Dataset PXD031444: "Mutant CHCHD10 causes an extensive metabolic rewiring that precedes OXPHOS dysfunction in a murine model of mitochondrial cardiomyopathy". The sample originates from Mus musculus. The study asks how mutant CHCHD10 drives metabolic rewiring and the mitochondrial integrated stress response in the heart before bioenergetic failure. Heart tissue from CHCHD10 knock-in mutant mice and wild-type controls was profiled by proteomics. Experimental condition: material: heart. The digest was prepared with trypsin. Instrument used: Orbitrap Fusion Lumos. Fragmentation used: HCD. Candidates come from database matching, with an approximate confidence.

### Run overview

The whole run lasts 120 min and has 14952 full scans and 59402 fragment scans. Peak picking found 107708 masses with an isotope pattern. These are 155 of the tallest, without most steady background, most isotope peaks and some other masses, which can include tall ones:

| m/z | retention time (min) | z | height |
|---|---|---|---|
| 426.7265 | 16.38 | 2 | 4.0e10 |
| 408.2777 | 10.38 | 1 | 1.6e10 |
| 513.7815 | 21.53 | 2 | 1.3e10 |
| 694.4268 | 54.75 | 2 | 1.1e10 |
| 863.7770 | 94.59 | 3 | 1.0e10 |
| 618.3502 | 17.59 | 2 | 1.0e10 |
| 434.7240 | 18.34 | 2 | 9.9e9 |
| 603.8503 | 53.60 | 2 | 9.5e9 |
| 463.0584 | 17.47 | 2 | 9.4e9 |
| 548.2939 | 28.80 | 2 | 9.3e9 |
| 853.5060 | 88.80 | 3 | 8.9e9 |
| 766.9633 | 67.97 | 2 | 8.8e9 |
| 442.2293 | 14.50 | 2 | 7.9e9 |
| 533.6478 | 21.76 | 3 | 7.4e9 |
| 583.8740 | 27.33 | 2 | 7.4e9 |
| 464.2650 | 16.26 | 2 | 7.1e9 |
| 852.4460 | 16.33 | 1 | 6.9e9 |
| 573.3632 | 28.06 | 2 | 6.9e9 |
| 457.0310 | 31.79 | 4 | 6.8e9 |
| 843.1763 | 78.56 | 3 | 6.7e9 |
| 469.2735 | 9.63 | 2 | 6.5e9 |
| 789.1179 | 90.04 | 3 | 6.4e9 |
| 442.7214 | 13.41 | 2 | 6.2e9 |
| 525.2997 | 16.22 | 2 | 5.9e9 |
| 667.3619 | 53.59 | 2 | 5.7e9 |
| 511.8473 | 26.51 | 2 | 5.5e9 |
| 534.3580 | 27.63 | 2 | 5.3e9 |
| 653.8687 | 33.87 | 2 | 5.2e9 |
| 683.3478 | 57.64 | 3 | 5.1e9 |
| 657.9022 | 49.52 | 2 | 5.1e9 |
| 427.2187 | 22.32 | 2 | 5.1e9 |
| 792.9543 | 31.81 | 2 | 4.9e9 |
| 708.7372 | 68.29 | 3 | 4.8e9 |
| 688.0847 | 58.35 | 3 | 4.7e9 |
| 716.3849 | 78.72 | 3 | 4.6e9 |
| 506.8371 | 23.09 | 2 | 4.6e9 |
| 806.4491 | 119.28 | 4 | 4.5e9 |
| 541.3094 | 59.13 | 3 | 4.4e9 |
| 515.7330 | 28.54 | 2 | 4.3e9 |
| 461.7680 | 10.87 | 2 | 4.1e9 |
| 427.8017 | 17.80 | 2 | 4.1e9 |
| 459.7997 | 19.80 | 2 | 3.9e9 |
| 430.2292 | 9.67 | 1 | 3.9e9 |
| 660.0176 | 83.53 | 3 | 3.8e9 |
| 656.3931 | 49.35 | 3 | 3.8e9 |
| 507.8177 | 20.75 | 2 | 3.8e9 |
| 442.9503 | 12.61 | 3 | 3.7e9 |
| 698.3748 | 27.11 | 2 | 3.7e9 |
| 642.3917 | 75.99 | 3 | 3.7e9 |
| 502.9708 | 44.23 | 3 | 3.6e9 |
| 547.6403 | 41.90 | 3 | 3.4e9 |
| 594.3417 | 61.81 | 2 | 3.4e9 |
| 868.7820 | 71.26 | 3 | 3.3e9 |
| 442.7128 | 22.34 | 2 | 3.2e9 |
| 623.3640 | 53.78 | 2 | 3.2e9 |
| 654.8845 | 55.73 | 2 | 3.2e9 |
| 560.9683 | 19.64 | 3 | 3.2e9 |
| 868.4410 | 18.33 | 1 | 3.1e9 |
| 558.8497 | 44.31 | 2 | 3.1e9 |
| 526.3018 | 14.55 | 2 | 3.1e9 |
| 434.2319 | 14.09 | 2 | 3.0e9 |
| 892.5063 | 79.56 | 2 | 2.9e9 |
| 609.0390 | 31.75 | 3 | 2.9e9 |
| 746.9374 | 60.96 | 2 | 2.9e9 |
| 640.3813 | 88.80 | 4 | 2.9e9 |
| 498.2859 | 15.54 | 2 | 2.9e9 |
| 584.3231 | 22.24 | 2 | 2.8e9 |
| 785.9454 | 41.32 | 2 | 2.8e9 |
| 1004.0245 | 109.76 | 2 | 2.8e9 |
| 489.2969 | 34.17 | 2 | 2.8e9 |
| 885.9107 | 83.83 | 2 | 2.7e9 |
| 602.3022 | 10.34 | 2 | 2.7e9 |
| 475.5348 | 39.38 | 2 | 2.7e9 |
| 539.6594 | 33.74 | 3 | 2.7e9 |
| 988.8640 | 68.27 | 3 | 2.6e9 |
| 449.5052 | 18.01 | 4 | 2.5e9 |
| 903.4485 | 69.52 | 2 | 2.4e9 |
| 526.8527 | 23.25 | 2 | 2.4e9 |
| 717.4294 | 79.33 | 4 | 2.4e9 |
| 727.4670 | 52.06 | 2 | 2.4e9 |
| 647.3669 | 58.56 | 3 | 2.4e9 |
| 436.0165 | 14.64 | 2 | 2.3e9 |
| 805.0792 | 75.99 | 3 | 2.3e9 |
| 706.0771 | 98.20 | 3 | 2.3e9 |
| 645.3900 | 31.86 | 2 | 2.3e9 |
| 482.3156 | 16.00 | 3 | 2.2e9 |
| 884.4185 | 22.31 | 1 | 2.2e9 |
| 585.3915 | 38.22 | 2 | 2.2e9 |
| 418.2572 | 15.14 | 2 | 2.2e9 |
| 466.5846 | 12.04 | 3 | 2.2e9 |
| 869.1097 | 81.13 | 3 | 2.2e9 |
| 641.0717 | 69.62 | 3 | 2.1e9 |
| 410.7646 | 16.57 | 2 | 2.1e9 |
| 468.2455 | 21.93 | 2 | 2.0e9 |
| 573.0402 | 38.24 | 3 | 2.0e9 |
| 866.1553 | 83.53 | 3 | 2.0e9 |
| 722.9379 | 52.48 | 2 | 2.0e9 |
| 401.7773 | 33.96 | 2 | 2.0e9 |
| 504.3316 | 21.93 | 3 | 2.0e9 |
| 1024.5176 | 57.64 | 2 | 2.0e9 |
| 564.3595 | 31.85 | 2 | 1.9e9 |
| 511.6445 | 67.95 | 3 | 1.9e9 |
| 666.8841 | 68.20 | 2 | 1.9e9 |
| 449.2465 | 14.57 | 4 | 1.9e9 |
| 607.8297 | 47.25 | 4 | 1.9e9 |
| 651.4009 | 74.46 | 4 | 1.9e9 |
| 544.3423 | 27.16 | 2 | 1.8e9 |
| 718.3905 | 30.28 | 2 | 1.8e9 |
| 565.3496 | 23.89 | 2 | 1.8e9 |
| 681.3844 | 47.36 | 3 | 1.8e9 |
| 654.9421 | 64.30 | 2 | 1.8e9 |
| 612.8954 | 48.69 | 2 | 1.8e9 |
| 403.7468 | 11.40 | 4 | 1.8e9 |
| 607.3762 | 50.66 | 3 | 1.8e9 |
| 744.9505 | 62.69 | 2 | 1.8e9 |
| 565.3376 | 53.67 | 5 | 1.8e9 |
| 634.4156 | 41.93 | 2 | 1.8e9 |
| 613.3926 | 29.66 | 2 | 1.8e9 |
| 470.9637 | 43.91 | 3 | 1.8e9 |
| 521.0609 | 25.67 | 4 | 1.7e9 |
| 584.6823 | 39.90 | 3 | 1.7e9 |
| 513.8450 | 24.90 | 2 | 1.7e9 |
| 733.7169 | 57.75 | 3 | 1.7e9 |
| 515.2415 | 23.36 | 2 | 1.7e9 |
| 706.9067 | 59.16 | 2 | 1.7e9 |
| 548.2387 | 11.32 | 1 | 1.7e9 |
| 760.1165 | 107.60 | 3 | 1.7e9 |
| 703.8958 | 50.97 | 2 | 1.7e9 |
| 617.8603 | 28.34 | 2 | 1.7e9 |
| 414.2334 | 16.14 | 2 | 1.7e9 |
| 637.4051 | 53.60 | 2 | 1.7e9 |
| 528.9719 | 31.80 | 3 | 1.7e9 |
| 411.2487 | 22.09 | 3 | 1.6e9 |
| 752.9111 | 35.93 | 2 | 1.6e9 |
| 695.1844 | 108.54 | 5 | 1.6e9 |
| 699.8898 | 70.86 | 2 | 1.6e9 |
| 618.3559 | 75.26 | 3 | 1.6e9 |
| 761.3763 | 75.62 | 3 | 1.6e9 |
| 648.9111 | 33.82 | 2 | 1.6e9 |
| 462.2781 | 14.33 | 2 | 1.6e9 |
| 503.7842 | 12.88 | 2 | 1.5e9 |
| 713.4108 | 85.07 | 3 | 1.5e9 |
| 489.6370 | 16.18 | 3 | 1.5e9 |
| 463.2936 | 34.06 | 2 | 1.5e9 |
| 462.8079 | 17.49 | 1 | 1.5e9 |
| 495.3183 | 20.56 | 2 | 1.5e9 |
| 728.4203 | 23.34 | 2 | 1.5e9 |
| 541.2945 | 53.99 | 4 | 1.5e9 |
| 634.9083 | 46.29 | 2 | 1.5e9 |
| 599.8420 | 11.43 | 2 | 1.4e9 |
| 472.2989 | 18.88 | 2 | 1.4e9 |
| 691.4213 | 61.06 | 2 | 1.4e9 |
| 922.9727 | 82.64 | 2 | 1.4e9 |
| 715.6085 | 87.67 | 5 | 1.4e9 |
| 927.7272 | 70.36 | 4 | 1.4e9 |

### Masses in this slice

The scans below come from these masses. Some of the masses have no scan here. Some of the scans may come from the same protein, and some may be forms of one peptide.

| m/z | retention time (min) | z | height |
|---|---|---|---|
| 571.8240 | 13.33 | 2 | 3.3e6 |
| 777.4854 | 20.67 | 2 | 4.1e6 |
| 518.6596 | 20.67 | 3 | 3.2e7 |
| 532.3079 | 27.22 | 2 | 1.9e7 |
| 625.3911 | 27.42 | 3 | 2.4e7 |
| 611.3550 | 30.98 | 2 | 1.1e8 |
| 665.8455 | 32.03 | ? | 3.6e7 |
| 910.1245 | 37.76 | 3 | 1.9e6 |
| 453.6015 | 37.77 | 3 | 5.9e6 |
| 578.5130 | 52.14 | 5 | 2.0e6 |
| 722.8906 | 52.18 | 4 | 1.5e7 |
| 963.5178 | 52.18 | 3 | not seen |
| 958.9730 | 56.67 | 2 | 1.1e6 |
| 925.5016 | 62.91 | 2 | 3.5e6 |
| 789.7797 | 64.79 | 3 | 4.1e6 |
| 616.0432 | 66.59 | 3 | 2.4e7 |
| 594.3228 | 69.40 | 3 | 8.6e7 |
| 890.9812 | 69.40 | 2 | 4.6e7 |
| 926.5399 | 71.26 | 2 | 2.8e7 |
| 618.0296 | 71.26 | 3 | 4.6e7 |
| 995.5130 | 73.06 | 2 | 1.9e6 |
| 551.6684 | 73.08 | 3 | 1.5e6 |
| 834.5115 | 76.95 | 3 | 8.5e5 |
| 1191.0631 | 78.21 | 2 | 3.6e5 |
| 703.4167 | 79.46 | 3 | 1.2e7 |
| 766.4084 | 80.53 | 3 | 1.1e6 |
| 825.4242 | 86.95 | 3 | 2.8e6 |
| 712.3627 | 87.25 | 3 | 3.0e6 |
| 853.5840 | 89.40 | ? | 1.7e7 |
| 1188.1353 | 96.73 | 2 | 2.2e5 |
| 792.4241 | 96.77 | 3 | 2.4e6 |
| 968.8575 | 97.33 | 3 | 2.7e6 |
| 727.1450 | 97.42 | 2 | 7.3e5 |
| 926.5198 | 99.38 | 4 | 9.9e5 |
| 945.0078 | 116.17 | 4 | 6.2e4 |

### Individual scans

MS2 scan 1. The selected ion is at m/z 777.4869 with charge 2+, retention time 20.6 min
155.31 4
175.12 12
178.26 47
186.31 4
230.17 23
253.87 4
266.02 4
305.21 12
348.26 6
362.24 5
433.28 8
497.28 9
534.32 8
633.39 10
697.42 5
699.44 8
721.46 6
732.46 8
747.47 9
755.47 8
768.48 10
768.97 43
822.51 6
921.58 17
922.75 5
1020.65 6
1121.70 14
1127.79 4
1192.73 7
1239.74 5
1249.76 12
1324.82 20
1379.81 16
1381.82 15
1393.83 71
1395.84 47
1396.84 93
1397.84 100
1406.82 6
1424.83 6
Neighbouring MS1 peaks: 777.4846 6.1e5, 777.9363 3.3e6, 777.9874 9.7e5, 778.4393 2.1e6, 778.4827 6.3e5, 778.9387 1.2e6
Proposed peptides: {"(tmtpro)-GATVVTGGK(tmtpro)R": "99%"}
Source protein: Succinate-semialdehyde dehydrogenase, mitochondrial (Aldh5a1, Q8BWF0)
Fragment annotation:
175.12  y1
305.21  intact tag
362.24  b1
433.28  b2
534.32  b3
633.39  b4
721.46  y4
732.46  b5
768.48  precursor-18^2+
768.97  precursor-17^2+
822.51  y5
921.58  y6
1020.65  y7
1121.70  y8
1192.73  y9

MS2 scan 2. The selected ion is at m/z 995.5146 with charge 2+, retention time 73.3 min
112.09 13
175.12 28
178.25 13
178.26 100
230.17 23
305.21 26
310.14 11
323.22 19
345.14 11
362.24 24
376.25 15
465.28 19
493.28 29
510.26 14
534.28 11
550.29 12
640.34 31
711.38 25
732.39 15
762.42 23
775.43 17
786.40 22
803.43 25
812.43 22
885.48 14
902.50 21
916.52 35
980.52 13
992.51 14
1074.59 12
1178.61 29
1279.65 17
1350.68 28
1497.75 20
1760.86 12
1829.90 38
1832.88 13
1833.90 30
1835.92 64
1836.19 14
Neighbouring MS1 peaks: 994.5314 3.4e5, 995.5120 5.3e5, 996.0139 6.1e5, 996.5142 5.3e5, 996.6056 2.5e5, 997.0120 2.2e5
Proposed peptides: {"(tmtpro)-GMFATSVTENVLSSSR": "99%"}
Source protein: Glycerol-3-phosphate acyltransferase 1, mitochondrial (Gpam, Q61586)
Fragment annotation:
112.09  R-17 immonium
175.12  y1
305.21  intact tag
345.14  TEN internal
362.24  b1
465.28  a2
493.28  b2
640.34  b3
711.38  b4
762.42  y7
812.43  b5
980.52  b7-18
992.51  y9
1178.61  y11
1279.65  y12
1350.68  y13
1497.75  y14

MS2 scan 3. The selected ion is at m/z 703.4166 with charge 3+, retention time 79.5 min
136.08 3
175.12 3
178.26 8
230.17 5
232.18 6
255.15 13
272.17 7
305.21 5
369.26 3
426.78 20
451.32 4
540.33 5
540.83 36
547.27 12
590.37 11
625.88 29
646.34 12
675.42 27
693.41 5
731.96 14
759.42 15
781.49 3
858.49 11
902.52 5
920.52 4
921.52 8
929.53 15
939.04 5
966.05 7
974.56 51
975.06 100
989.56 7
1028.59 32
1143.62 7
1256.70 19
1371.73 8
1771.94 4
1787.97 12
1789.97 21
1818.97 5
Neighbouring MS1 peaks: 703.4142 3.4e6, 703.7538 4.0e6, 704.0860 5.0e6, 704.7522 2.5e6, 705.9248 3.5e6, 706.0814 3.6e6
Proposed peptides: {"(tmtpro)-K(tmtpro)DLDVAVLVGSMPR": "99%"}
Source protein: Malate dehydrogenase, cytoplasmic (Mdh1, P14152)
Fragment annotation:
175.12  y1
255.15  y2-17
272.17  y2
305.21  intact tag
369.26  b1^2+
426.78  b2^2+
540.83  b4^2+
547.27  y5
590.37  b5^2+
625.88  b6^2+
646.34  y6
675.42  b7^2+
731.96  b8^2+
759.42  y7
781.49  b9^2+
858.49  y8
929.53  y9
1028.59  y10
1143.62  y11
1256.70  y12
1371.73  y13

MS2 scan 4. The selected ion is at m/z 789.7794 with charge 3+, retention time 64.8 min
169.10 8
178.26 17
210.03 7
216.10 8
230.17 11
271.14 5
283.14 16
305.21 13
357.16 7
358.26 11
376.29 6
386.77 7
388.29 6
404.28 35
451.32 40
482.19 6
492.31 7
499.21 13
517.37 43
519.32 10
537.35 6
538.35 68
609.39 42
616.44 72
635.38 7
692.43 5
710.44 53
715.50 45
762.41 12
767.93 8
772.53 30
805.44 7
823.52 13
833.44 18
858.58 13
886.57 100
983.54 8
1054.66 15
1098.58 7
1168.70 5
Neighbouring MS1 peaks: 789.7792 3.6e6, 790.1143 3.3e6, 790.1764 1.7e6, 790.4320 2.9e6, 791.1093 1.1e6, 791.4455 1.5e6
Proposed peptides: {"(tmtpro)-VIVVGNPANTN(deam)C(cam)LTASK(tmtpro)": "98%"}
Source protein: Malate dehydrogenase, cytoplasmic (Mdh1, P14152)
Fragment annotation:
169.10  PA internal
216.10  NT internal
271.14  VGN internal
283.14  NPA internal
305.21  intact tag
376.29  a1
404.28  b1
451.32  y1
499.21  PANTN(deam) internal
517.37  b2
538.35  y2
609.39  y3
616.44  b3
692.43  y4-18
710.44  y4
715.50  b4
772.53  b5
823.52  y5
858.58  a6
886.57  b6
1054.66  b8
1098.58  y7
1168.70  b9

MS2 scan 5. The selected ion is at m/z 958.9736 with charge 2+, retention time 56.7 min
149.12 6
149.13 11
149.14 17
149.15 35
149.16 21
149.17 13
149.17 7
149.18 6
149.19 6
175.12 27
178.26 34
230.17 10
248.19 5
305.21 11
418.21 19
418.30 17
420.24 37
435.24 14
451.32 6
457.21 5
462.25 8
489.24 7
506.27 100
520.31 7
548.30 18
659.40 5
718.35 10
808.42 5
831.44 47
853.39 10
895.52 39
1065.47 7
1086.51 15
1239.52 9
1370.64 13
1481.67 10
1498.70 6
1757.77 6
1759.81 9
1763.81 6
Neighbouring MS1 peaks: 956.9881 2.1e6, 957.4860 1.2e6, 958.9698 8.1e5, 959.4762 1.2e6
Proposed peptides: {"(tmtpro)-DQPYYDIPDAPYR": "99%"}
Source protein: Phosphatidylinositol 4-kinase alpha (Pi4ka, E9Q3L2)
Fragment annotation:
175.12  y1
305.21  intact tag
418.21  y3-17
420.24  b1
435.24  y3
489.24  y4-17
506.27  y4
520.31  a2
548.30  b2
718.35  y6
808.42  b4
831.44  y7
1086.51  b6

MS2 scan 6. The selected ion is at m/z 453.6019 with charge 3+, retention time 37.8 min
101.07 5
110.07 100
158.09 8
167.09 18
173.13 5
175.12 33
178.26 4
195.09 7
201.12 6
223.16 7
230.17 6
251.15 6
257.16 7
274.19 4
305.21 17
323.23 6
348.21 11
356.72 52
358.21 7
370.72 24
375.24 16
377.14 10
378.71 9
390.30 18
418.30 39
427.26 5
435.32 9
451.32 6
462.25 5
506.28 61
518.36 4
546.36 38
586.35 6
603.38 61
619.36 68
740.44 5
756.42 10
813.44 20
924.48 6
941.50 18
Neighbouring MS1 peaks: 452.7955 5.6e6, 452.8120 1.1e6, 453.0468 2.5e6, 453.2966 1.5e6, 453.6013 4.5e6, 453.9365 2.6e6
Proposed peptides: {"(tmtpro)-LQGHLMTVR": "99%"}
Source protein: Thrombomodulin (Thbd, P15306)
Fragment annotation:
101.07  Q immonium
110.07  H immonium
158.09  y1-17
167.09  GH-28 internal
173.13  TV-28 internal
175.12  y1
195.09  GH internal
201.12  TV internal
223.16  HL-28 internal
251.15  HL internal
257.16  y2-17
274.19  y2
305.21  intact tag
358.21  y3-17
370.72  b4^2+
375.24  y3
378.71  y6^2+
390.30  a1
418.30  b1
427.26  b5^2+
462.25  y8-18^2+
506.28  y4
518.36  a2
546.36  b2
586.35  b3-17
603.38  b3
619.36  y5
740.44  b4
756.42  y6
813.44  y7
924.48  y8-17
941.50  y8

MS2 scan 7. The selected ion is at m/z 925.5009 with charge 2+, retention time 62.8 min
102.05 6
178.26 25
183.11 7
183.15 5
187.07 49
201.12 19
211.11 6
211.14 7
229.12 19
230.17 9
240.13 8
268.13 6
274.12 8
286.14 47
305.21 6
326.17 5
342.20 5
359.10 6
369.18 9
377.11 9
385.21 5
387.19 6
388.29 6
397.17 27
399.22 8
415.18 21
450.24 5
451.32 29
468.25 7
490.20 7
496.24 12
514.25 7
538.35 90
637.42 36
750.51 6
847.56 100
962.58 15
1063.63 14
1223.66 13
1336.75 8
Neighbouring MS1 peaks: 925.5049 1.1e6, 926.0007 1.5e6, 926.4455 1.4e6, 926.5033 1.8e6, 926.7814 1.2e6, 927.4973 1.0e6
Proposed peptides: {"EVGEVLC(cam)TDPLVSK(tmtpro)": "99%"}
Source protein: Succinate-semialdehyde dehydrogenase, mitochondrial (Aldh5a1, Q8BWF0)
Fragment annotation:
102.05  a1
183.15  PL-28 internal
187.07  GE internal
201.12  a2
211.11  b2-18
211.14  PL internal
229.12  b2
268.13  b3-18
274.12  LC(cam) internal
286.14  b3
305.21  intact tag
326.17  DPL internal
342.20  EVL internal
359.10  C(cam)TD-18 internal
377.11  C(cam)TD internal
385.21  VGEV internal
387.19  a4
397.17  b4-18
399.22  GEVL internal
415.18  b4
451.32  y1
490.20  LC(cam)TD internal
496.24  b5-18
514.25  b5
538.35  y2
637.42  y3
750.51  y4
847.56  y5
962.58  y6
1063.63  y7
1223.66  y8
1336.75  y9

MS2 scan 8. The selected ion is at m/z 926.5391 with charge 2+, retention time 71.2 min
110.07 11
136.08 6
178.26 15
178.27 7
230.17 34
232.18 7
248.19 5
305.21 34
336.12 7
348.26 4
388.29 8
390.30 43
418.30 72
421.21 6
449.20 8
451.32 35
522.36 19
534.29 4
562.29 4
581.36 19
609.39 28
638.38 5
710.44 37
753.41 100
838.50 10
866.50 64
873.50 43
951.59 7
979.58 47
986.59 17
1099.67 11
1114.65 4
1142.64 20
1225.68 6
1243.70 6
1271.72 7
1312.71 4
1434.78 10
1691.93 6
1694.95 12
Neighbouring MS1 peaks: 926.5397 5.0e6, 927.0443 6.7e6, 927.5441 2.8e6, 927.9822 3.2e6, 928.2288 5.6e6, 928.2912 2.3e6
Proposed peptides: {"(tmtpro)-IYGDIIYTSAK(tmtpro)": "99%"}
Source protein: Succinate-semialdehyde dehydrogenase, mitochondrial (Aldh5a1, Q8BWF0)
Fragment annotation:
136.08  Y immonium
305.21  intact tag
336.12  YGD internal
390.30  a1
418.30  b1
449.20  YGDI internal
451.32  y1
522.36  y2
581.36  b2
609.39  y3
638.38  b3
710.44  y4
753.41  b4
838.50  a5
866.50  b5
873.50  y5
951.59  a6
979.58  b6
986.59  y6
1099.67  y7
1114.65  a7
1142.64  b7
1225.68  b8-18
1243.70  b8
1271.72  y9
1312.71  b9-18
1434.78  y10

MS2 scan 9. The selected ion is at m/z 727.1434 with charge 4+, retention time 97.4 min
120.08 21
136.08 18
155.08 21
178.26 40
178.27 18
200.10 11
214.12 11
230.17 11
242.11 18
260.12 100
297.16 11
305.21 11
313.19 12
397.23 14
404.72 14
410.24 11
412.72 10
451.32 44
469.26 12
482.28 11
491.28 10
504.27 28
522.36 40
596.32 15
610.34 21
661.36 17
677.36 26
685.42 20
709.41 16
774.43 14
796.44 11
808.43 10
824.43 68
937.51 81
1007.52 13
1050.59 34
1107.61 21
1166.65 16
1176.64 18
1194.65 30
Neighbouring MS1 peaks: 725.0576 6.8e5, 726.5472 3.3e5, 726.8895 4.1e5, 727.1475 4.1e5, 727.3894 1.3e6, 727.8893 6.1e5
Proposed peptides: {"(tmtpro)-NNQFQALLQYADPVNAQYAK(tmtpro) via the M+1 peak": "80%", "(tmtpro)-NNQFQALLQYADPVN(deam)AQYAK(tmtpro)": "5%"}
A deamidated peptide is hard to tell from a heavier isotope of the unmodified one.
Source protein: Polypyrimidine tract-binding protein 3 (Ptbp3, Q8BHD7)
Fragment annotation, assuming the first:
120.08  F immonium
136.08  Y immonium
305.21  intact tag
313.19  QAL internal
451.32  y1
522.36  y2
661.36  b3
685.42  y3
808.43  b4
1007.52  b6

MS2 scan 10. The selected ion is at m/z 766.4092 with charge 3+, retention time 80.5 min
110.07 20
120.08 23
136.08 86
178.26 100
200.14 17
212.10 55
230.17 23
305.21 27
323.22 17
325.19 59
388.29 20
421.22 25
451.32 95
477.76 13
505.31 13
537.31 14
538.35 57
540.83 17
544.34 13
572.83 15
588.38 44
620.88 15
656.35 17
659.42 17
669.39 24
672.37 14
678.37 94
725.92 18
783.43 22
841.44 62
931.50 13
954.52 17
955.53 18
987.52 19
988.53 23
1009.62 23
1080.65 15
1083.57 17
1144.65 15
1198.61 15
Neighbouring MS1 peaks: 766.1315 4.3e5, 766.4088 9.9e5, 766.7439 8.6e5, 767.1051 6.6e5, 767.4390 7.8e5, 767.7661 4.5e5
Proposed peptides: {"(tmtpro)-GSTQYLENLGFNMSK(tmtpro)": "99%"}
Source protein: Corticosteroid-binding globulin (Serpina6, Q06770)
Fragment annotation:
120.08  F immonium
136.08  Y immonium
305.21  intact tag
451.32  y1
538.35  y2
669.39  y3
678.37  b4
783.43  y4
841.44  b5
954.52  b6
955.53  b6 isotope
987.52  y6
988.53  y6 isotope
1083.57  b7

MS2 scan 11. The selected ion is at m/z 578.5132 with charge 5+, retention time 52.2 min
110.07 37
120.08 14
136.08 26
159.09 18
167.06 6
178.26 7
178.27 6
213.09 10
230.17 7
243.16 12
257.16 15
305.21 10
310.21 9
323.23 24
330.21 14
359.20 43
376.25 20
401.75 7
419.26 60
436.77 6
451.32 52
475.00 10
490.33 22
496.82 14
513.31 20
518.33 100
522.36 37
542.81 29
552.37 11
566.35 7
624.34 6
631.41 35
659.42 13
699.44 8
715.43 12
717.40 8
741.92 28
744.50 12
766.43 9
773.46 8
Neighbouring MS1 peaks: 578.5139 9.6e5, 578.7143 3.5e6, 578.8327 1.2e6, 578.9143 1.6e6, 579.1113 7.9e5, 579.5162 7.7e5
Proposed peptides: {"(tmtpro)-NVIIWGNHSSTQYPDVNHAK(tmtpro)": "99%"}
Source protein: Malate dehydrogenase, cytoplasmic (Mdh1, P14152)
Fragment annotation:
110.07  H immonium
136.08  Y immonium
159.09  W immonium
213.09  PD internal
305.21  intact tag
330.21  y3^2+
419.26  b1
436.77  y5^2+
451.32  y1
490.33  a2
518.33  b2
522.36  y2
542.81  y7^2+
624.34  y8^2+
631.41  b3
659.42  y3
744.50  b4
773.46  y4

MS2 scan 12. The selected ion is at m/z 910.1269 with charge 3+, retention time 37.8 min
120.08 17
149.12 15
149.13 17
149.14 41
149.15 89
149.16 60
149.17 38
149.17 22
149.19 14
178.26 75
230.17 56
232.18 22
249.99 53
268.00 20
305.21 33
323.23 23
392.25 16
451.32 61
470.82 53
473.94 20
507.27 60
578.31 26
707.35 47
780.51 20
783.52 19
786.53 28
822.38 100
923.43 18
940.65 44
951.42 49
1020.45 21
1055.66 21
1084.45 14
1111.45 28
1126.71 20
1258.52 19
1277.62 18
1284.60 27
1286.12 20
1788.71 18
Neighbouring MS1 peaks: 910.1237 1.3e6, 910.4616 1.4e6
Proposed peptides: {"(tmtpro)-SDAEDEC(cam)FSQEADGK(tmtpro)K(tmtpro)": "99%"}
Source protein: Phosphatidylinositol 4-kinase alpha (Pi4ka, E9Q3L2)
Fragment annotation:
120.08  F immonium
305.21  intact tag
392.25  b1
451.32  y1
470.82  y3^2+
507.27  b2
578.31  b3
707.35  b4
822.38  b5
923.43  a6
940.65  y3
951.42  b6
1055.66  y4
1111.45  b7
1126.71  y5
1258.52  b8
1788.71  b13

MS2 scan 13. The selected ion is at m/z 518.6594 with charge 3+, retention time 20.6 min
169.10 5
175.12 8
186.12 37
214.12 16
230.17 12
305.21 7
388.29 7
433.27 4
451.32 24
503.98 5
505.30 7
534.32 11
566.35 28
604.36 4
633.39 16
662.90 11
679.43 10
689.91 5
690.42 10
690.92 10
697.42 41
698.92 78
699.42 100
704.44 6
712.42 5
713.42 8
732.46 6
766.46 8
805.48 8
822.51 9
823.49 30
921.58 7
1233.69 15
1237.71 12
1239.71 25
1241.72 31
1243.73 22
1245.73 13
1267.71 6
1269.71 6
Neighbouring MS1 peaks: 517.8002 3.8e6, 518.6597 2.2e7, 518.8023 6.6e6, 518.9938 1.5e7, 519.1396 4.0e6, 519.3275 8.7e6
Same neutral mass as scan 1, at another charge and at about the same time. Recurring here: that scan's b2, b3, b4, b5, y1, y5 and y6.
Proposed peptides: {"(tmtpro)-GATVVTGGK(tmtpro)R": "90%"}
Source protein: Succinate-semialdehyde dehydrogenase, mitochondrial (Aldh5a1, Q8BWF0)
Fragment annotation:
175.12  y1
305.21  intact tag
433.27  b2
534.32  b3
633.39  b4
704.44  y4-17
732.46  b5
805.48  y5-17
822.51  y5
921.58  y6

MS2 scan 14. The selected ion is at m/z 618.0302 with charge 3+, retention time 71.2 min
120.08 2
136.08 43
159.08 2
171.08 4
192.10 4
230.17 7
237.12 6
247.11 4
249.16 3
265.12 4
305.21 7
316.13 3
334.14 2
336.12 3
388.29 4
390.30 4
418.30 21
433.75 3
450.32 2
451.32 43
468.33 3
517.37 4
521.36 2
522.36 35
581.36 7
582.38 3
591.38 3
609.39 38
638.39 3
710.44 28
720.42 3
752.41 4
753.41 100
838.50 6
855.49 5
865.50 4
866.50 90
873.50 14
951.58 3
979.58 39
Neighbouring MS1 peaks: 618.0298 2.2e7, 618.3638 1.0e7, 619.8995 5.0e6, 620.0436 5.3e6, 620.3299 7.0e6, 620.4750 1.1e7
The same neutral mass as scan 8, in a different charge state and at about the same time. Shared peaks include scan 8's b4, b5, b6, y1, y2, y3, y4 and y5.
Proposed peptides: {"(tmtpro)-IYGDIIYTSAK(tmtpro)": "99%"}
Source protein: Succinate-semialdehyde dehydrogenase, mitochondrial (Aldh5a1, Q8BWF0)
Fragment annotation:
136.08  Y immonium
159.08  SA internal
237.12  YT-28 internal
247.11  YT-18 internal
265.12  YT internal
305.21  intact tag
336.12  YGD internal
390.30  a1
418.30  b1
451.32  y1
522.36  y2
581.36  b2
591.38  y3-18
609.39  y3
638.39  b3
710.44  y4
753.41  b4
838.50  a5
855.49  y5-18
866.50  b5
873.50  y5
951.58  a6
979.58  b6

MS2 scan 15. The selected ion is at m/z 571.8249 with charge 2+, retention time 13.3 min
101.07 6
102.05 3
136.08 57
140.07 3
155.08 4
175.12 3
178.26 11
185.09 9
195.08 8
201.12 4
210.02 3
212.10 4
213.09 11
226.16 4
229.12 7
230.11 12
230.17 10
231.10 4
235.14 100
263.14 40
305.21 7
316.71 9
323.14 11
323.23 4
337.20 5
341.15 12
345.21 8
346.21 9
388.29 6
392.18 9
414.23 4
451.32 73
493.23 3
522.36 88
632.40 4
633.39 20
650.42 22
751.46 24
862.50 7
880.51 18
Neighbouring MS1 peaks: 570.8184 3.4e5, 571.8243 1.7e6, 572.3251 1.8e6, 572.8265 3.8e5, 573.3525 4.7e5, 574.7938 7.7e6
Proposed peptides: {"YVETQAK(tmtpro)": "99%"}
Source protein: Eukaryotic translation initiation factor 3 subunit K (Eif3k, Q9DBZ5)
Fragment annotation:
101.07  Q immonium
102.05  E immonium
136.08  Y immonium
201.12  VE-28 internal
212.10  TQ-18 internal
213.09  ET-18 internal
229.12  VE internal
230.11  TQ internal
231.10  ET internal
235.14  a2
263.14  b2
305.21  intact tag
392.18  b3
451.32  y1
493.23  b4
522.36  y2
632.40  y3-18
633.39  y3-17
650.42  y3
751.46  y4
862.50  y5-18
880.51  y5

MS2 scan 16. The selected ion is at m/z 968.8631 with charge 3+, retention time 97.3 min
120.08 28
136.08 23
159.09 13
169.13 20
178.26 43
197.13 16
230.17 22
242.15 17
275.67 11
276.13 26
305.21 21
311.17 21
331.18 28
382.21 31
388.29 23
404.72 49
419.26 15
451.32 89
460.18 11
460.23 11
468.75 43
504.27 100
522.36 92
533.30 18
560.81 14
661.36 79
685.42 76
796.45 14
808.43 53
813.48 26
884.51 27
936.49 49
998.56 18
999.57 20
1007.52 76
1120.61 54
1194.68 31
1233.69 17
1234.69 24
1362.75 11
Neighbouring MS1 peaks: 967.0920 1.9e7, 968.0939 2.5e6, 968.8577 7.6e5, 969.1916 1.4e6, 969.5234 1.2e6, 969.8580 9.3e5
Proposed peptides: {"(tmtpro)-NNQFQALLQYADPVNAQYAK(tmtpro)": "90%"}
Source protein: Polypyrimidine tract-binding protein 3 (Ptbp3, Q8BHD7)
Fragment annotation:
120.08  F immonium
136.08  Y immonium
169.13  PV-28 internal
197.13  PV internal
242.15  LQ internal
276.13  QF internal
305.21  intact tag
311.17  PVN internal
382.21  PVNA internal
419.26  b1
451.32  y1
522.36  y2
533.30  b2
661.36  b3
685.42  y3
796.45  y4-17
808.43  b4
813.48  y4
884.51  y5
936.49  b5
998.56  y6
999.57  y6 isotope
1007.52  b6
1120.61  b7
1194.68  y8
1233.69  b8
1234.69  b8 isotope

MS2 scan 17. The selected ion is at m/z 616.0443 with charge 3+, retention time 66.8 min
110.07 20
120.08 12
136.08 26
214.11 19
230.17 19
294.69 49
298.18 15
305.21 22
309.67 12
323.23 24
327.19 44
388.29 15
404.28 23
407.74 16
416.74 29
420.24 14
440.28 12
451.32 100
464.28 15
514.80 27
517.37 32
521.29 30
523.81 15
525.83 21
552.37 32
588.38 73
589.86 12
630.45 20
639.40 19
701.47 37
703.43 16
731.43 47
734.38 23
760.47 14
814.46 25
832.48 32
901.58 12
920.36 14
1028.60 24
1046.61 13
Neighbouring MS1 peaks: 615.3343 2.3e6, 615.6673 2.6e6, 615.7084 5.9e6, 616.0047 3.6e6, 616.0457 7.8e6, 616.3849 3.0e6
Proposed peptides: {"(tmtpro)-DTPLTLTVLHK(tmtpro)": "90%"}
Source protein: Corticosteroid-binding globulin (Serpina6, Q06770)
Fragment annotation:
110.07  H immonium
294.69  y2^2+
305.21  intact tag
420.24  b1
451.32  y1
521.29  b2
588.38  y2
701.47  y3
703.43  a4
731.43  b4
814.46  b5-18
832.48  b5
901.58  y5
1028.60  b7-18
1046.61  b7

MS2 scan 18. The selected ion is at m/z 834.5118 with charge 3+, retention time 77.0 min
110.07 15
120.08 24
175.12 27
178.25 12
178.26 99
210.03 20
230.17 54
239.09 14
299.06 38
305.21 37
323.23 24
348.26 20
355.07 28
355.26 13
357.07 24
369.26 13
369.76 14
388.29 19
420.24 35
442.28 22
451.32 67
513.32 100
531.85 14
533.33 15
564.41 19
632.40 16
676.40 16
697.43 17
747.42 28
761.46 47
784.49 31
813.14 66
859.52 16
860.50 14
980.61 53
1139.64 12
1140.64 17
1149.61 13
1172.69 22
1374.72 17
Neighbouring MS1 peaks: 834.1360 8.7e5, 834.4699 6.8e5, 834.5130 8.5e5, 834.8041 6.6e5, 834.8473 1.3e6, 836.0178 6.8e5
Proposed peptides: {"(tmtpro)-DLVDITK(tmtpro)QPVGYLK(tmtpro)": "99%"}
Source protein: General transcription factor IIF subunit 2 (Gtf2f2, Q8R0A0)
Fragment annotation:
305.21  intact tag
420.24  b1
442.28  y5^2+
451.32  y1
533.33  b2
564.41  y2
632.40  b3
697.43  b7^2+
747.42  b4
761.46  b8^2+
784.49  y4
859.52  b10^2+
860.50  b5
980.61  y6

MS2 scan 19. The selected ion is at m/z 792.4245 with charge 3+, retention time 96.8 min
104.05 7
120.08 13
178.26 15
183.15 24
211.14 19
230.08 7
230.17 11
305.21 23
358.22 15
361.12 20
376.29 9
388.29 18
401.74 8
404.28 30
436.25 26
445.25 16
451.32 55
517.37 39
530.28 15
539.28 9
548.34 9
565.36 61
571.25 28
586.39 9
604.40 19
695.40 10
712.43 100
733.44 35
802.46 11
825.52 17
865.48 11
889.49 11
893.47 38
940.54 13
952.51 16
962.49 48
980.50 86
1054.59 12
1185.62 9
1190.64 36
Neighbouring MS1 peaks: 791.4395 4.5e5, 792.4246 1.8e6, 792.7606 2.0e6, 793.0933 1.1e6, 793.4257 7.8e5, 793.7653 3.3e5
Proposed peptides: {"(tmtpro)-VLSEC(cam)SPLMNDIFNK(tmtpro)": "99%"}
Source protein: Coatomer subunit beta (Copb1, Q9JIF7)
Fragment annotation:
104.05  M immonium
120.08  F immonium
183.15  PL-28 internal
211.14  PL internal
230.08  ND internal
305.21  intact tag
361.12  MND internal
376.29  a1
404.28  b1
451.32  y1
517.37  b2
548.34  y2-17
565.36  y2
571.25  PLMND internal
586.39  b3-18
604.40  b3
695.40  y3-17
712.43  y3
733.44  b4
825.52  y4
865.48  a5
893.47  b5
940.54  y5
952.51  a6
962.49  b6-18
980.50  b6
1054.59  y6
1185.62  y7
1190.64  b8

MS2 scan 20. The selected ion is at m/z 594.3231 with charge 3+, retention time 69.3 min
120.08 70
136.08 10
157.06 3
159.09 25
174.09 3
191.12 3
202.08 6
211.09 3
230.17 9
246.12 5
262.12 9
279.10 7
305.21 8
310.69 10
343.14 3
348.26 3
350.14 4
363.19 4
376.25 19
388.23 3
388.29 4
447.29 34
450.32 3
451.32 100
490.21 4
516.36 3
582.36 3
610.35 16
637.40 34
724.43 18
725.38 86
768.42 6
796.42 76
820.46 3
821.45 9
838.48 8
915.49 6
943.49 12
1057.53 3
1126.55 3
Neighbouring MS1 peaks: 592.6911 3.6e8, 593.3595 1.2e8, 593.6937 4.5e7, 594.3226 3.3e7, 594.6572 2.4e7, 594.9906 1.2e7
Proposed peptides: {"(tmtpro)-AAYDAFNSWK(tmtpro)": "99%"}
Source protein: Succinate-semialdehyde dehydrogenase, mitochondrial (Aldh5a1, Q8BWF0)
Fragment annotation:
120.08  F immonium
136.08  Y immonium
159.09  W immonium
174.09  NS-28 internal
202.08  NS internal
262.12  FN internal
279.10  YD internal
305.21  intact tag
310.69  y2-17^2+
348.26  a1
350.14  AYD internal
376.25  b1
447.29  b2
451.32  y1
582.36  a3
610.35  b3
637.40  y2
724.43  y3
725.38  b4
768.42  a5
796.42  b5
820.46  y4-18
821.45  y4-17
838.48  y4
915.49  a6
943.49  b6
1057.53  b7
1126.55  b8-18

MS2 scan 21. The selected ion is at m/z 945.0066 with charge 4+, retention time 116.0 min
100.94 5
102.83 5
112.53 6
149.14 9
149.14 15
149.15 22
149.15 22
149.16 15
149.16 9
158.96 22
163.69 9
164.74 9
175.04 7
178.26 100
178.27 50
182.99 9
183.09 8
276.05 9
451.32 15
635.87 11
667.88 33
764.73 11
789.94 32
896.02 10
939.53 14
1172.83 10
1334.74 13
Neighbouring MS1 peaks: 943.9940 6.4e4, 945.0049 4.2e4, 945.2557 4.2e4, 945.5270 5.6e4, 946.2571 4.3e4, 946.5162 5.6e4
Proposed peptides: {"(tmtpro)-RVSM(ox)ELGGLAPFIVFDSANVDQAVAGAMASK(tmtpro) via the M+1 peak": "50%", "(tmtpro)-RVSM(ox)ELGGLAPFIVFDSAN(deam)VDQAVAGAMASK(tmtpro)": "5%"}
A deamidated peptide is hard to tell from a heavier isotope of the unmodified one.
Source protein: Succinate-semialdehyde dehydrogenase, mitochondrial (Aldh5a1, Q8BWF0), if the peptide is right
Fragment annotation, assuming the first:
451.32  y1
667.88  b10^2+
789.94  b12^2+
896.02  b14^2+
939.53  y7
1334.74  b10

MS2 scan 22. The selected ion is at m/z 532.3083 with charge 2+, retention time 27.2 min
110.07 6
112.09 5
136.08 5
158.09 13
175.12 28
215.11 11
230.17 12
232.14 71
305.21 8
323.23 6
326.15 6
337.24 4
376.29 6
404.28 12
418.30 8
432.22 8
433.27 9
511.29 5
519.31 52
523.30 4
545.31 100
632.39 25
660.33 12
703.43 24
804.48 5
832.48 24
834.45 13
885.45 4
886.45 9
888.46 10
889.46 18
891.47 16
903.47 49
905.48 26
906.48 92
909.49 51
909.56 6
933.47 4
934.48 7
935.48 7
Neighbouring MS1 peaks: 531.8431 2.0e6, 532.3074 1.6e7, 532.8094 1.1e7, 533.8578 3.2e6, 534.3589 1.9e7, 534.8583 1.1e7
Proposed peptides: {"(tmtpro)-VDIAEGR": "99%"}
Source protein: Eukaryotic translation initiation factor 4H (Eif4h, Q9WUK2)
Fragment annotation:
112.09  R-17 immonium
158.09  y1-17
175.12  y1
215.11  y2-17
232.14  y2
305.21  intact tag
376.29  a1
404.28  b1
432.22  y4
519.31  b2
523.30  precursor-18^2+
545.31  y5
632.39  b3
660.33  y6
703.43  b4
804.48  a5
832.48  b5

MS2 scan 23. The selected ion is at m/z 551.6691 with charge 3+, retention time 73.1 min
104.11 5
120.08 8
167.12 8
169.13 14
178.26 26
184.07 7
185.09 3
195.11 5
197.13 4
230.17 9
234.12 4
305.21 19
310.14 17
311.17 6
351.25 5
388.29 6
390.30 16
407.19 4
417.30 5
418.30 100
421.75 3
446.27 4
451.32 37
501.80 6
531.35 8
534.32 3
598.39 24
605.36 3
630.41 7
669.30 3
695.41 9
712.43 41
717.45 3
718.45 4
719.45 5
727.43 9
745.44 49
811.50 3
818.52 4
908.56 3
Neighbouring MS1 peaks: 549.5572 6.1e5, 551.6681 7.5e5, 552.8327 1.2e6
Proposed peptides: {"(tmtpro)-FHRPGGVFK(tmtpro)": "60%"}
Source protein: Claudin 25 (Cldn25, A0ABA7IXB0), if the peptide is right
Fragment annotation:
120.08  F immonium
305.21  intact tag
311.17  PGGV internal
421.75  b4^2+
446.27  y6-17^2+
451.32  y1
598.39  y2
717.45  a3
727.43  b3-18
745.44  b3
811.50  y5
908.56  y6

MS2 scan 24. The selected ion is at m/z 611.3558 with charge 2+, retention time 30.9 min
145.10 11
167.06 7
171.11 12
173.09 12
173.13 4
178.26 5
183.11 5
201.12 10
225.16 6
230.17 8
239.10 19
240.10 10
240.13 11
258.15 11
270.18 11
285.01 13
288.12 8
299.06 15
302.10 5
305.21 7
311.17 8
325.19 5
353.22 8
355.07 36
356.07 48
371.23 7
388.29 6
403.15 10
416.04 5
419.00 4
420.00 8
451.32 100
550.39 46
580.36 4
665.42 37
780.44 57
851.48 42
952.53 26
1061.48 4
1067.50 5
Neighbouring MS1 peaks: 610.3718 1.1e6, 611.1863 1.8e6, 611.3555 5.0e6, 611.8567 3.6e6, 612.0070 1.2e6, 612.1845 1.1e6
Proposed peptides: {"LGVTADDVK(tmtpro)": "99%"}
Source protein: Malate dehydrogenase, cytoplasmic (Mdh1, P14152)
Fragment annotation:
145.10  TA-28 internal
171.11  b2
173.09  TA internal
173.13  VT-28 internal
183.11  VT-18 internal
201.12  VT internal
240.13  GVT-18 internal
258.15  GVT internal
270.18  b3
288.12  TAD internal
302.10  ADD internal
305.21  intact tag
353.22  b4-18
371.23  b4
403.15  TADD internal
451.32  y1
550.39  y2
665.42  y3
780.44  y4
851.48  y5
952.53  y6

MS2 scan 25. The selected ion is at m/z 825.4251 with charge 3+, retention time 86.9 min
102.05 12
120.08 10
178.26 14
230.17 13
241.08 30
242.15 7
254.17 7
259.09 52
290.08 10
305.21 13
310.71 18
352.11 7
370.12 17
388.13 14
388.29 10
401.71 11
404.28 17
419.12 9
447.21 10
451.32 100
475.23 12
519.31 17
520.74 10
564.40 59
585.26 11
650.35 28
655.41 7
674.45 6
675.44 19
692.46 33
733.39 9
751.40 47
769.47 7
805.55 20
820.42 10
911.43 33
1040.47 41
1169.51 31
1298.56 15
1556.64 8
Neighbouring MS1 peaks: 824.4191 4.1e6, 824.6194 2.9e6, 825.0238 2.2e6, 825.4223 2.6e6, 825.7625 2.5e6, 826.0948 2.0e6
Proposed peptides: {"(tmtpro)-VDMTC(cam)EEEEELLQLK(tmtpro)": "99%"}
Source protein: Peptidyl-prolyl cis-trans isomerase FKBP8 (Fkbp8, O35465)
Fragment annotation:
102.05  E immonium
241.08  EE-18 internal
242.15  LQ internal
259.09  EE internal
290.08  C(cam)E internal
305.21  intact tag
370.12  EEE-18 internal
388.13  EEE internal
404.28  b1
419.12  C(cam)EE internal
451.32  y1
519.31  b2
564.40  y2
650.35  b3
674.45  y3-18
675.44  y3-17
692.46  y3
733.39  b4-18
751.40  b4
805.55  y4
911.43  b5
1040.47  b6
1169.51  b7
1298.56  b8
1556.64  b10

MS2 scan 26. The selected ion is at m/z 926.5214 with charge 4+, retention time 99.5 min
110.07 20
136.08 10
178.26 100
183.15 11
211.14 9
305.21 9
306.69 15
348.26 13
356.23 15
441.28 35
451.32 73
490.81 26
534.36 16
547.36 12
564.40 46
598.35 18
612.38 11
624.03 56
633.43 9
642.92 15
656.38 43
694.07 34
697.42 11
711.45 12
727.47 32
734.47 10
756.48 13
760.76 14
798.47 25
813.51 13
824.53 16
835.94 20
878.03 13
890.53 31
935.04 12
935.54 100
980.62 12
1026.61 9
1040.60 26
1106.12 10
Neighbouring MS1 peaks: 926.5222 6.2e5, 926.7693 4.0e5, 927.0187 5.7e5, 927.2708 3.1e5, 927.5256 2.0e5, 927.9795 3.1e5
Proposed peptides: {"(tmtpro)-K(tmtpro)TPHLVNLNEDPLMSEC(cam)LLYYIK(tmtpro)": "99%"}
Source protein: Kinesin-like protein KIF1B (Kif1b, Q60575) (or a close relative)
Fragment annotation:
110.07  H immonium
136.08  Y immonium
183.15  PL-28 internal
211.14  PL internal
305.21  intact tag
451.32  y1
564.40  y2
624.03  b11^3+
642.92  b6^2+
656.38  b12^3+
694.07  b13^3+
727.47  y3
756.48  b8^2+
813.51  b9^2+
878.03  b10^2+
890.53  y4
935.54  b11^2+
1040.60  b13^2+
1106.12  b14^2+

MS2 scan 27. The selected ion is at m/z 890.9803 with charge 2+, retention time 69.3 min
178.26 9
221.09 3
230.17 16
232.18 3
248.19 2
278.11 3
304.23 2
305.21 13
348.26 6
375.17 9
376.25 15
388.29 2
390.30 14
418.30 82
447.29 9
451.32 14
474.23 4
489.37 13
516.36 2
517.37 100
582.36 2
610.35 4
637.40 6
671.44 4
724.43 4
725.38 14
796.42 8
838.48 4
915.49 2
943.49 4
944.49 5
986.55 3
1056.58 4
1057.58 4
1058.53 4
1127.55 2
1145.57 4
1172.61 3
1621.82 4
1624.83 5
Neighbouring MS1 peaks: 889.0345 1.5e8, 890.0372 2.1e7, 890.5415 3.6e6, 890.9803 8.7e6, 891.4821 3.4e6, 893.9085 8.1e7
The same neutral mass as scan 20, in a different charge state and at about the same time. Recurring here: scan 20's b3, b4, b5, b6, y1, y2, y3 and y4.
Proposed peptides: {"(tmtpro)-AAYDAFNSWK(tmtpro)": "99%"}
Source protein: Succinate-semialdehyde dehydrogenase, mitochondrial (Aldh5a1, Q8BWF0)
Fragment annotation:
305.21  intact tag
348.26  a1
376.25  b1
447.29  b2
451.32  y1
582.36  a3
610.35  b3
637.40  y2
724.43  y3
725.38  b4
796.42  b5
838.48  y4
915.49  a6
943.49  b6
1056.58  y6
1057.58  y6 isotope

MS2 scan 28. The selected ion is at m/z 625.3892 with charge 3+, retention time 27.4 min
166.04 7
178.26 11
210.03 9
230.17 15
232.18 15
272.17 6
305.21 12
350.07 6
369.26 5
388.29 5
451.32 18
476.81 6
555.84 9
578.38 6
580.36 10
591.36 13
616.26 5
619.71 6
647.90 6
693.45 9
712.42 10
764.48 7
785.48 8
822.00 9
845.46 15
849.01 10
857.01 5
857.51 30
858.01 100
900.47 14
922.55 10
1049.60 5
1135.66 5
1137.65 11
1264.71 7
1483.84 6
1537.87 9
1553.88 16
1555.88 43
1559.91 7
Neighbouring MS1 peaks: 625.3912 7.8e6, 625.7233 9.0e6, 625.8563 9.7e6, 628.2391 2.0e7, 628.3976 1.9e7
Proposed peptides: {"(tmtpro)-K(tmtpro)SQGTALEK(tmtpro)": "99%"}
Source protein: Malate dehydrogenase, cytoplasmic (Mdh1, P14152)
Fragment annotation:
305.21  intact tag
369.26  b1^2+
451.32  y1
476.81  b3^2+
555.84  b5^2+
580.36  y2
591.36  b6^2+
619.71  precursor-17^3+
647.90  b7^2+
693.45  y3
712.42  b8^2+
764.48  y4
922.55  y6
1137.65  y8

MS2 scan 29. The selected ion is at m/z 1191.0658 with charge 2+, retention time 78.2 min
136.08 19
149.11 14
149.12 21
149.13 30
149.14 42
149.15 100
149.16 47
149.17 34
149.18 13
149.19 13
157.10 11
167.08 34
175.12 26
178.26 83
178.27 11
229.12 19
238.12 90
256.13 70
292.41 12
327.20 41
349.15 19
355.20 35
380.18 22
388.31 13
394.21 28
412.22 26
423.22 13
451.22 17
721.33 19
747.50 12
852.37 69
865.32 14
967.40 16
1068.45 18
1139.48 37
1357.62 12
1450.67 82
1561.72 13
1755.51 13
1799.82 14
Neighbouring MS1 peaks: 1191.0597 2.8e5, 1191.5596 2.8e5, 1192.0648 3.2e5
Proposed peptides: no peptide assigned

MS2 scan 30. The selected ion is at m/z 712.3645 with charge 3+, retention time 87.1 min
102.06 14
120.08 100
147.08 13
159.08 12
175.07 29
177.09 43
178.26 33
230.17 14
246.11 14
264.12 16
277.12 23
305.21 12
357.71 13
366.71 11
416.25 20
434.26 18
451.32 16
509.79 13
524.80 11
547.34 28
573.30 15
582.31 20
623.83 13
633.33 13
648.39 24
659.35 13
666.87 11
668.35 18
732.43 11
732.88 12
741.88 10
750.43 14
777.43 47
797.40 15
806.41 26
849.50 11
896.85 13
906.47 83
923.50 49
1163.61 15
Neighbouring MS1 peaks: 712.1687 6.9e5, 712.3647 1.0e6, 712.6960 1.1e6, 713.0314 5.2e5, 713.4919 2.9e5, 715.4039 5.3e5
Proposed peptides: {"ELTEEK(tmtpro)ETAFEFLSSA": "85%"}
Source protein: Malate dehydrogenase, cytoplasmic (Mdh1, P14152)
Fragment annotation:
102.06  a1
120.08  F immonium
147.08  SS-28 internal
159.08  y2-18
175.07  SS internal
177.09  y2
246.11  y3-18
264.12  y3
277.12  FE internal
305.21  intact tag
573.30  b7-18^2+
582.31  b7^2+
623.83  b8-18^2+
659.35  b9-18^2+
668.35  b9^2+
732.88  b10-18^2+
741.88  b10^2+
797.40  b11-18^2+
806.41  b11^2+
1163.61  b7

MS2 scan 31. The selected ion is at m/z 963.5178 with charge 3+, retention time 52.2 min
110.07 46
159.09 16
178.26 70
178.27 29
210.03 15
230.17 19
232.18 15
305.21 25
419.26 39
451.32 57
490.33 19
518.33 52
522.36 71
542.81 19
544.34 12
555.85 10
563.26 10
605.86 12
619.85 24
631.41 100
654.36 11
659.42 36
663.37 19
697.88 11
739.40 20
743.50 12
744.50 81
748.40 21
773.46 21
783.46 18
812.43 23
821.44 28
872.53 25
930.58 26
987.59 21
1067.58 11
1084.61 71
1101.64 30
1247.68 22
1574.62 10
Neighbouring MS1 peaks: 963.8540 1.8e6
The same neutral mass as scan 11, at another charge and at about the same time. Recurring here: scan 11's b2, b3, b4, y1, y2, y3, y4 and y7^2+.
Proposed peptides: {"(tmtpro)-NVIIWGNHSSTQYPDVNHAK(tmtpro)": "99%"}
Source protein: Malate dehydrogenase, cytoplasmic (Mdh1, P14152)
Fragment annotation:
110.07  H immonium
159.09  W immonium
305.21  intact tag
419.26  b1
451.32  y1
490.33  a2
518.33  b2
522.36  y2
542.81  y7^2+
563.26  PDVNH internal
619.85  b8^2+
631.41  b3
654.36  b9-18^2+
659.42  y3
663.37  b9^2+
697.88  b10-18^2+
744.50  b4
748.40  b11-18^2+
773.46  y4
812.43  b12-18^2+
821.44  b12^2+
872.53  y5
930.58  b5
987.59  b6
1067.58  y7-17
1084.61  y7
1101.64  b7
1247.68  y8

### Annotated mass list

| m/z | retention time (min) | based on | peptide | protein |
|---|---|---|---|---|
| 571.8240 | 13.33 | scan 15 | YVETQAK(tmtpro) | Eif3k |
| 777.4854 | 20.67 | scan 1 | (tmtpro)-GATVVTGGK(tmtpro)R | Aldh5a1 |
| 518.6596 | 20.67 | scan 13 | (tmtpro)-GATVVTGGK(tmtpro)R | Aldh5a1 |
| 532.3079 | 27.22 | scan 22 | (tmtpro)-VDIAEGR | Eif4h |
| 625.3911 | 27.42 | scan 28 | (tmtpro)-K(tmtpro)SQGTALEK(tmtpro) | Mdh1 |
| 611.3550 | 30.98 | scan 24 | LGVTADDVK(tmtpro) | Mdh1 |
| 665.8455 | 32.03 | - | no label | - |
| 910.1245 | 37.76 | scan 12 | (tmtpro)-SDAEDEC(cam)FSQEADGK(tmtpro)K(tmtpro) | Pi4ka |
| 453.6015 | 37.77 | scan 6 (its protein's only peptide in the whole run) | (tmtpro)-LQGHLMTVR | Thbd (rests on one peptide) |
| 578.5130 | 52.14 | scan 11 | (tmtpro)-NVIIWGNHSSTQYPDVNHAK(tmtpro) | Mdh1 |
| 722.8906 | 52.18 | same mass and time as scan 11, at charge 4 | (tmtpro)-NVIIWGNHSSTQYPDVNHAK(tmtpro) | Mdh1 |
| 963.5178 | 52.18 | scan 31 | (tmtpro)-NVIIWGNHSSTQYPDVNHAK(tmtpro) | Mdh1 |
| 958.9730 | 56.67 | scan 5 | (tmtpro)-DQPYYDIPDAPYR | Pi4ka |
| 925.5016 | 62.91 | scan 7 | EVGEVLC(cam)TDPLVSK(tmtpro) | Aldh5a1 |
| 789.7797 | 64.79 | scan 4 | (tmtpro)-VIVVGNPANTN(deam)C(cam)LTASK(tmtpro) | Mdh1 |
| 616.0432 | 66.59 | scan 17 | (tmtpro)-DTPLTLTVLHK(tmtpro) | Serpina6 |
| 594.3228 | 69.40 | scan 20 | (tmtpro)-AAYDAFNSWK(tmtpro) | Aldh5a1 |
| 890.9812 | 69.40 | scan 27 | (tmtpro)-AAYDAFNSWK(tmtpro) | Aldh5a1 |
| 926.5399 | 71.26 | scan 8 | (tmtpro)-IYGDIIYTSAK(tmtpro) | Aldh5a1 |
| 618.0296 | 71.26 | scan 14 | (tmtpro)-IYGDIIYTSAK(tmtpro) | Aldh5a1 |
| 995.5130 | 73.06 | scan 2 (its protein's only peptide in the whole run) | (tmtpro)-GMFATSVTENVLSSSR | Gpam (rests on one peptide) |
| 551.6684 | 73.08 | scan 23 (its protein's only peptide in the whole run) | (tmtpro)-FHRPGGVFK(tmtpro) (uncertain) | Cldn25, if the peptide is right (rests on one peptide) |
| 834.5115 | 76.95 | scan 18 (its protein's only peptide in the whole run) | (tmtpro)-DLVDITK(tmtpro)QPVGYLK(tmtpro) | Gtf2f2 (rests on one peptide) |
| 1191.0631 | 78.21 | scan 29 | no label | - |
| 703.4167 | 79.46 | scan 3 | (tmtpro)-K(tmtpro)DLDVAVLVGSMPR | Mdh1 |
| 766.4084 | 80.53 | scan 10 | (tmtpro)-GSTQYLENLGFNMSK(tmtpro) | Serpina6 |
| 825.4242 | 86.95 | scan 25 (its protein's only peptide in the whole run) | (tmtpro)-VDMTC(cam)EEEEELLQLK(tmtpro) | Fkbp8 (rests on one peptide) |
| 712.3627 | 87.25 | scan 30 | ELTEEK(tmtpro)ETAFEFLSSA | Mdh1 |
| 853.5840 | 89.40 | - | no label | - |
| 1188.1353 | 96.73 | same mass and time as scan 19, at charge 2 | (tmtpro)-VLSEC(cam)SPLMNDIFNK(tmtpro) | Copb1 |
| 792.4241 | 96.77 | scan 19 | (tmtpro)-VLSEC(cam)SPLMNDIFNK(tmtpro) | Copb1 |
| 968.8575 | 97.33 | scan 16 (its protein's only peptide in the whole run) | (tmtpro)-NNQFQALLQYADPVNAQYAK(tmtpro) | Ptbp3 (rests on one peptide) |
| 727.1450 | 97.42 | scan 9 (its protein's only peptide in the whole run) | (tmtpro)-NNQFQALLQYADPVNAQYAK(tmtpro) via the M+1 peak (uncertain) | Ptbp3 (rests on one peptide) |
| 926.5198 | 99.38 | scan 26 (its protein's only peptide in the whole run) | (tmtpro)-K(tmtpro)TPHLVNLNEDPLMSEC(cam)LLYYIK(tmtpro) | Kif1b (or a close relative) (rests on one peptide) |
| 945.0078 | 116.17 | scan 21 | (tmtpro)-RVSM(ox)ELGGLAPFIVFDSANVDQAVAGAMASK(tmtpro) via the M+1 peak (uncertain) | Aldh5a1, if the peptide is right |

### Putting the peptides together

- Scans 1, 7, 8, 13, 14, 20 and 27: 4 peptides of Succinate-semialdehyde dehydrogenase, mitochondrial (Aldh5a1, Q8BWF0). These scans cover residues 92-101, 162-172, 254-267 and 391-400 of its 523 residues. Scan 21 may belong here too.
- Scans 3, 4, 11, 24, 28, 30 and 31: 6 peptides of Malate dehydrogenase, cytoplasmic (Mdh1, P14152). These scans cover residues 79-92, 110-118, 126-142, 171-199 and 319-334 of its 334 residues.
- Scans 5 and 12: 2 peptides of Phosphatidylinositol 4-kinase alpha (Pi4ka, E9Q3L2). These scans cover residues 1031-1043 and 1829-1844 of its 2105 residues.
- Scans 10 and 17: 2 peptides of Corticosteroid-binding globulin (Serpina6, Q06770). These scans cover residues 78-92 and 330-340 of its 397 residues.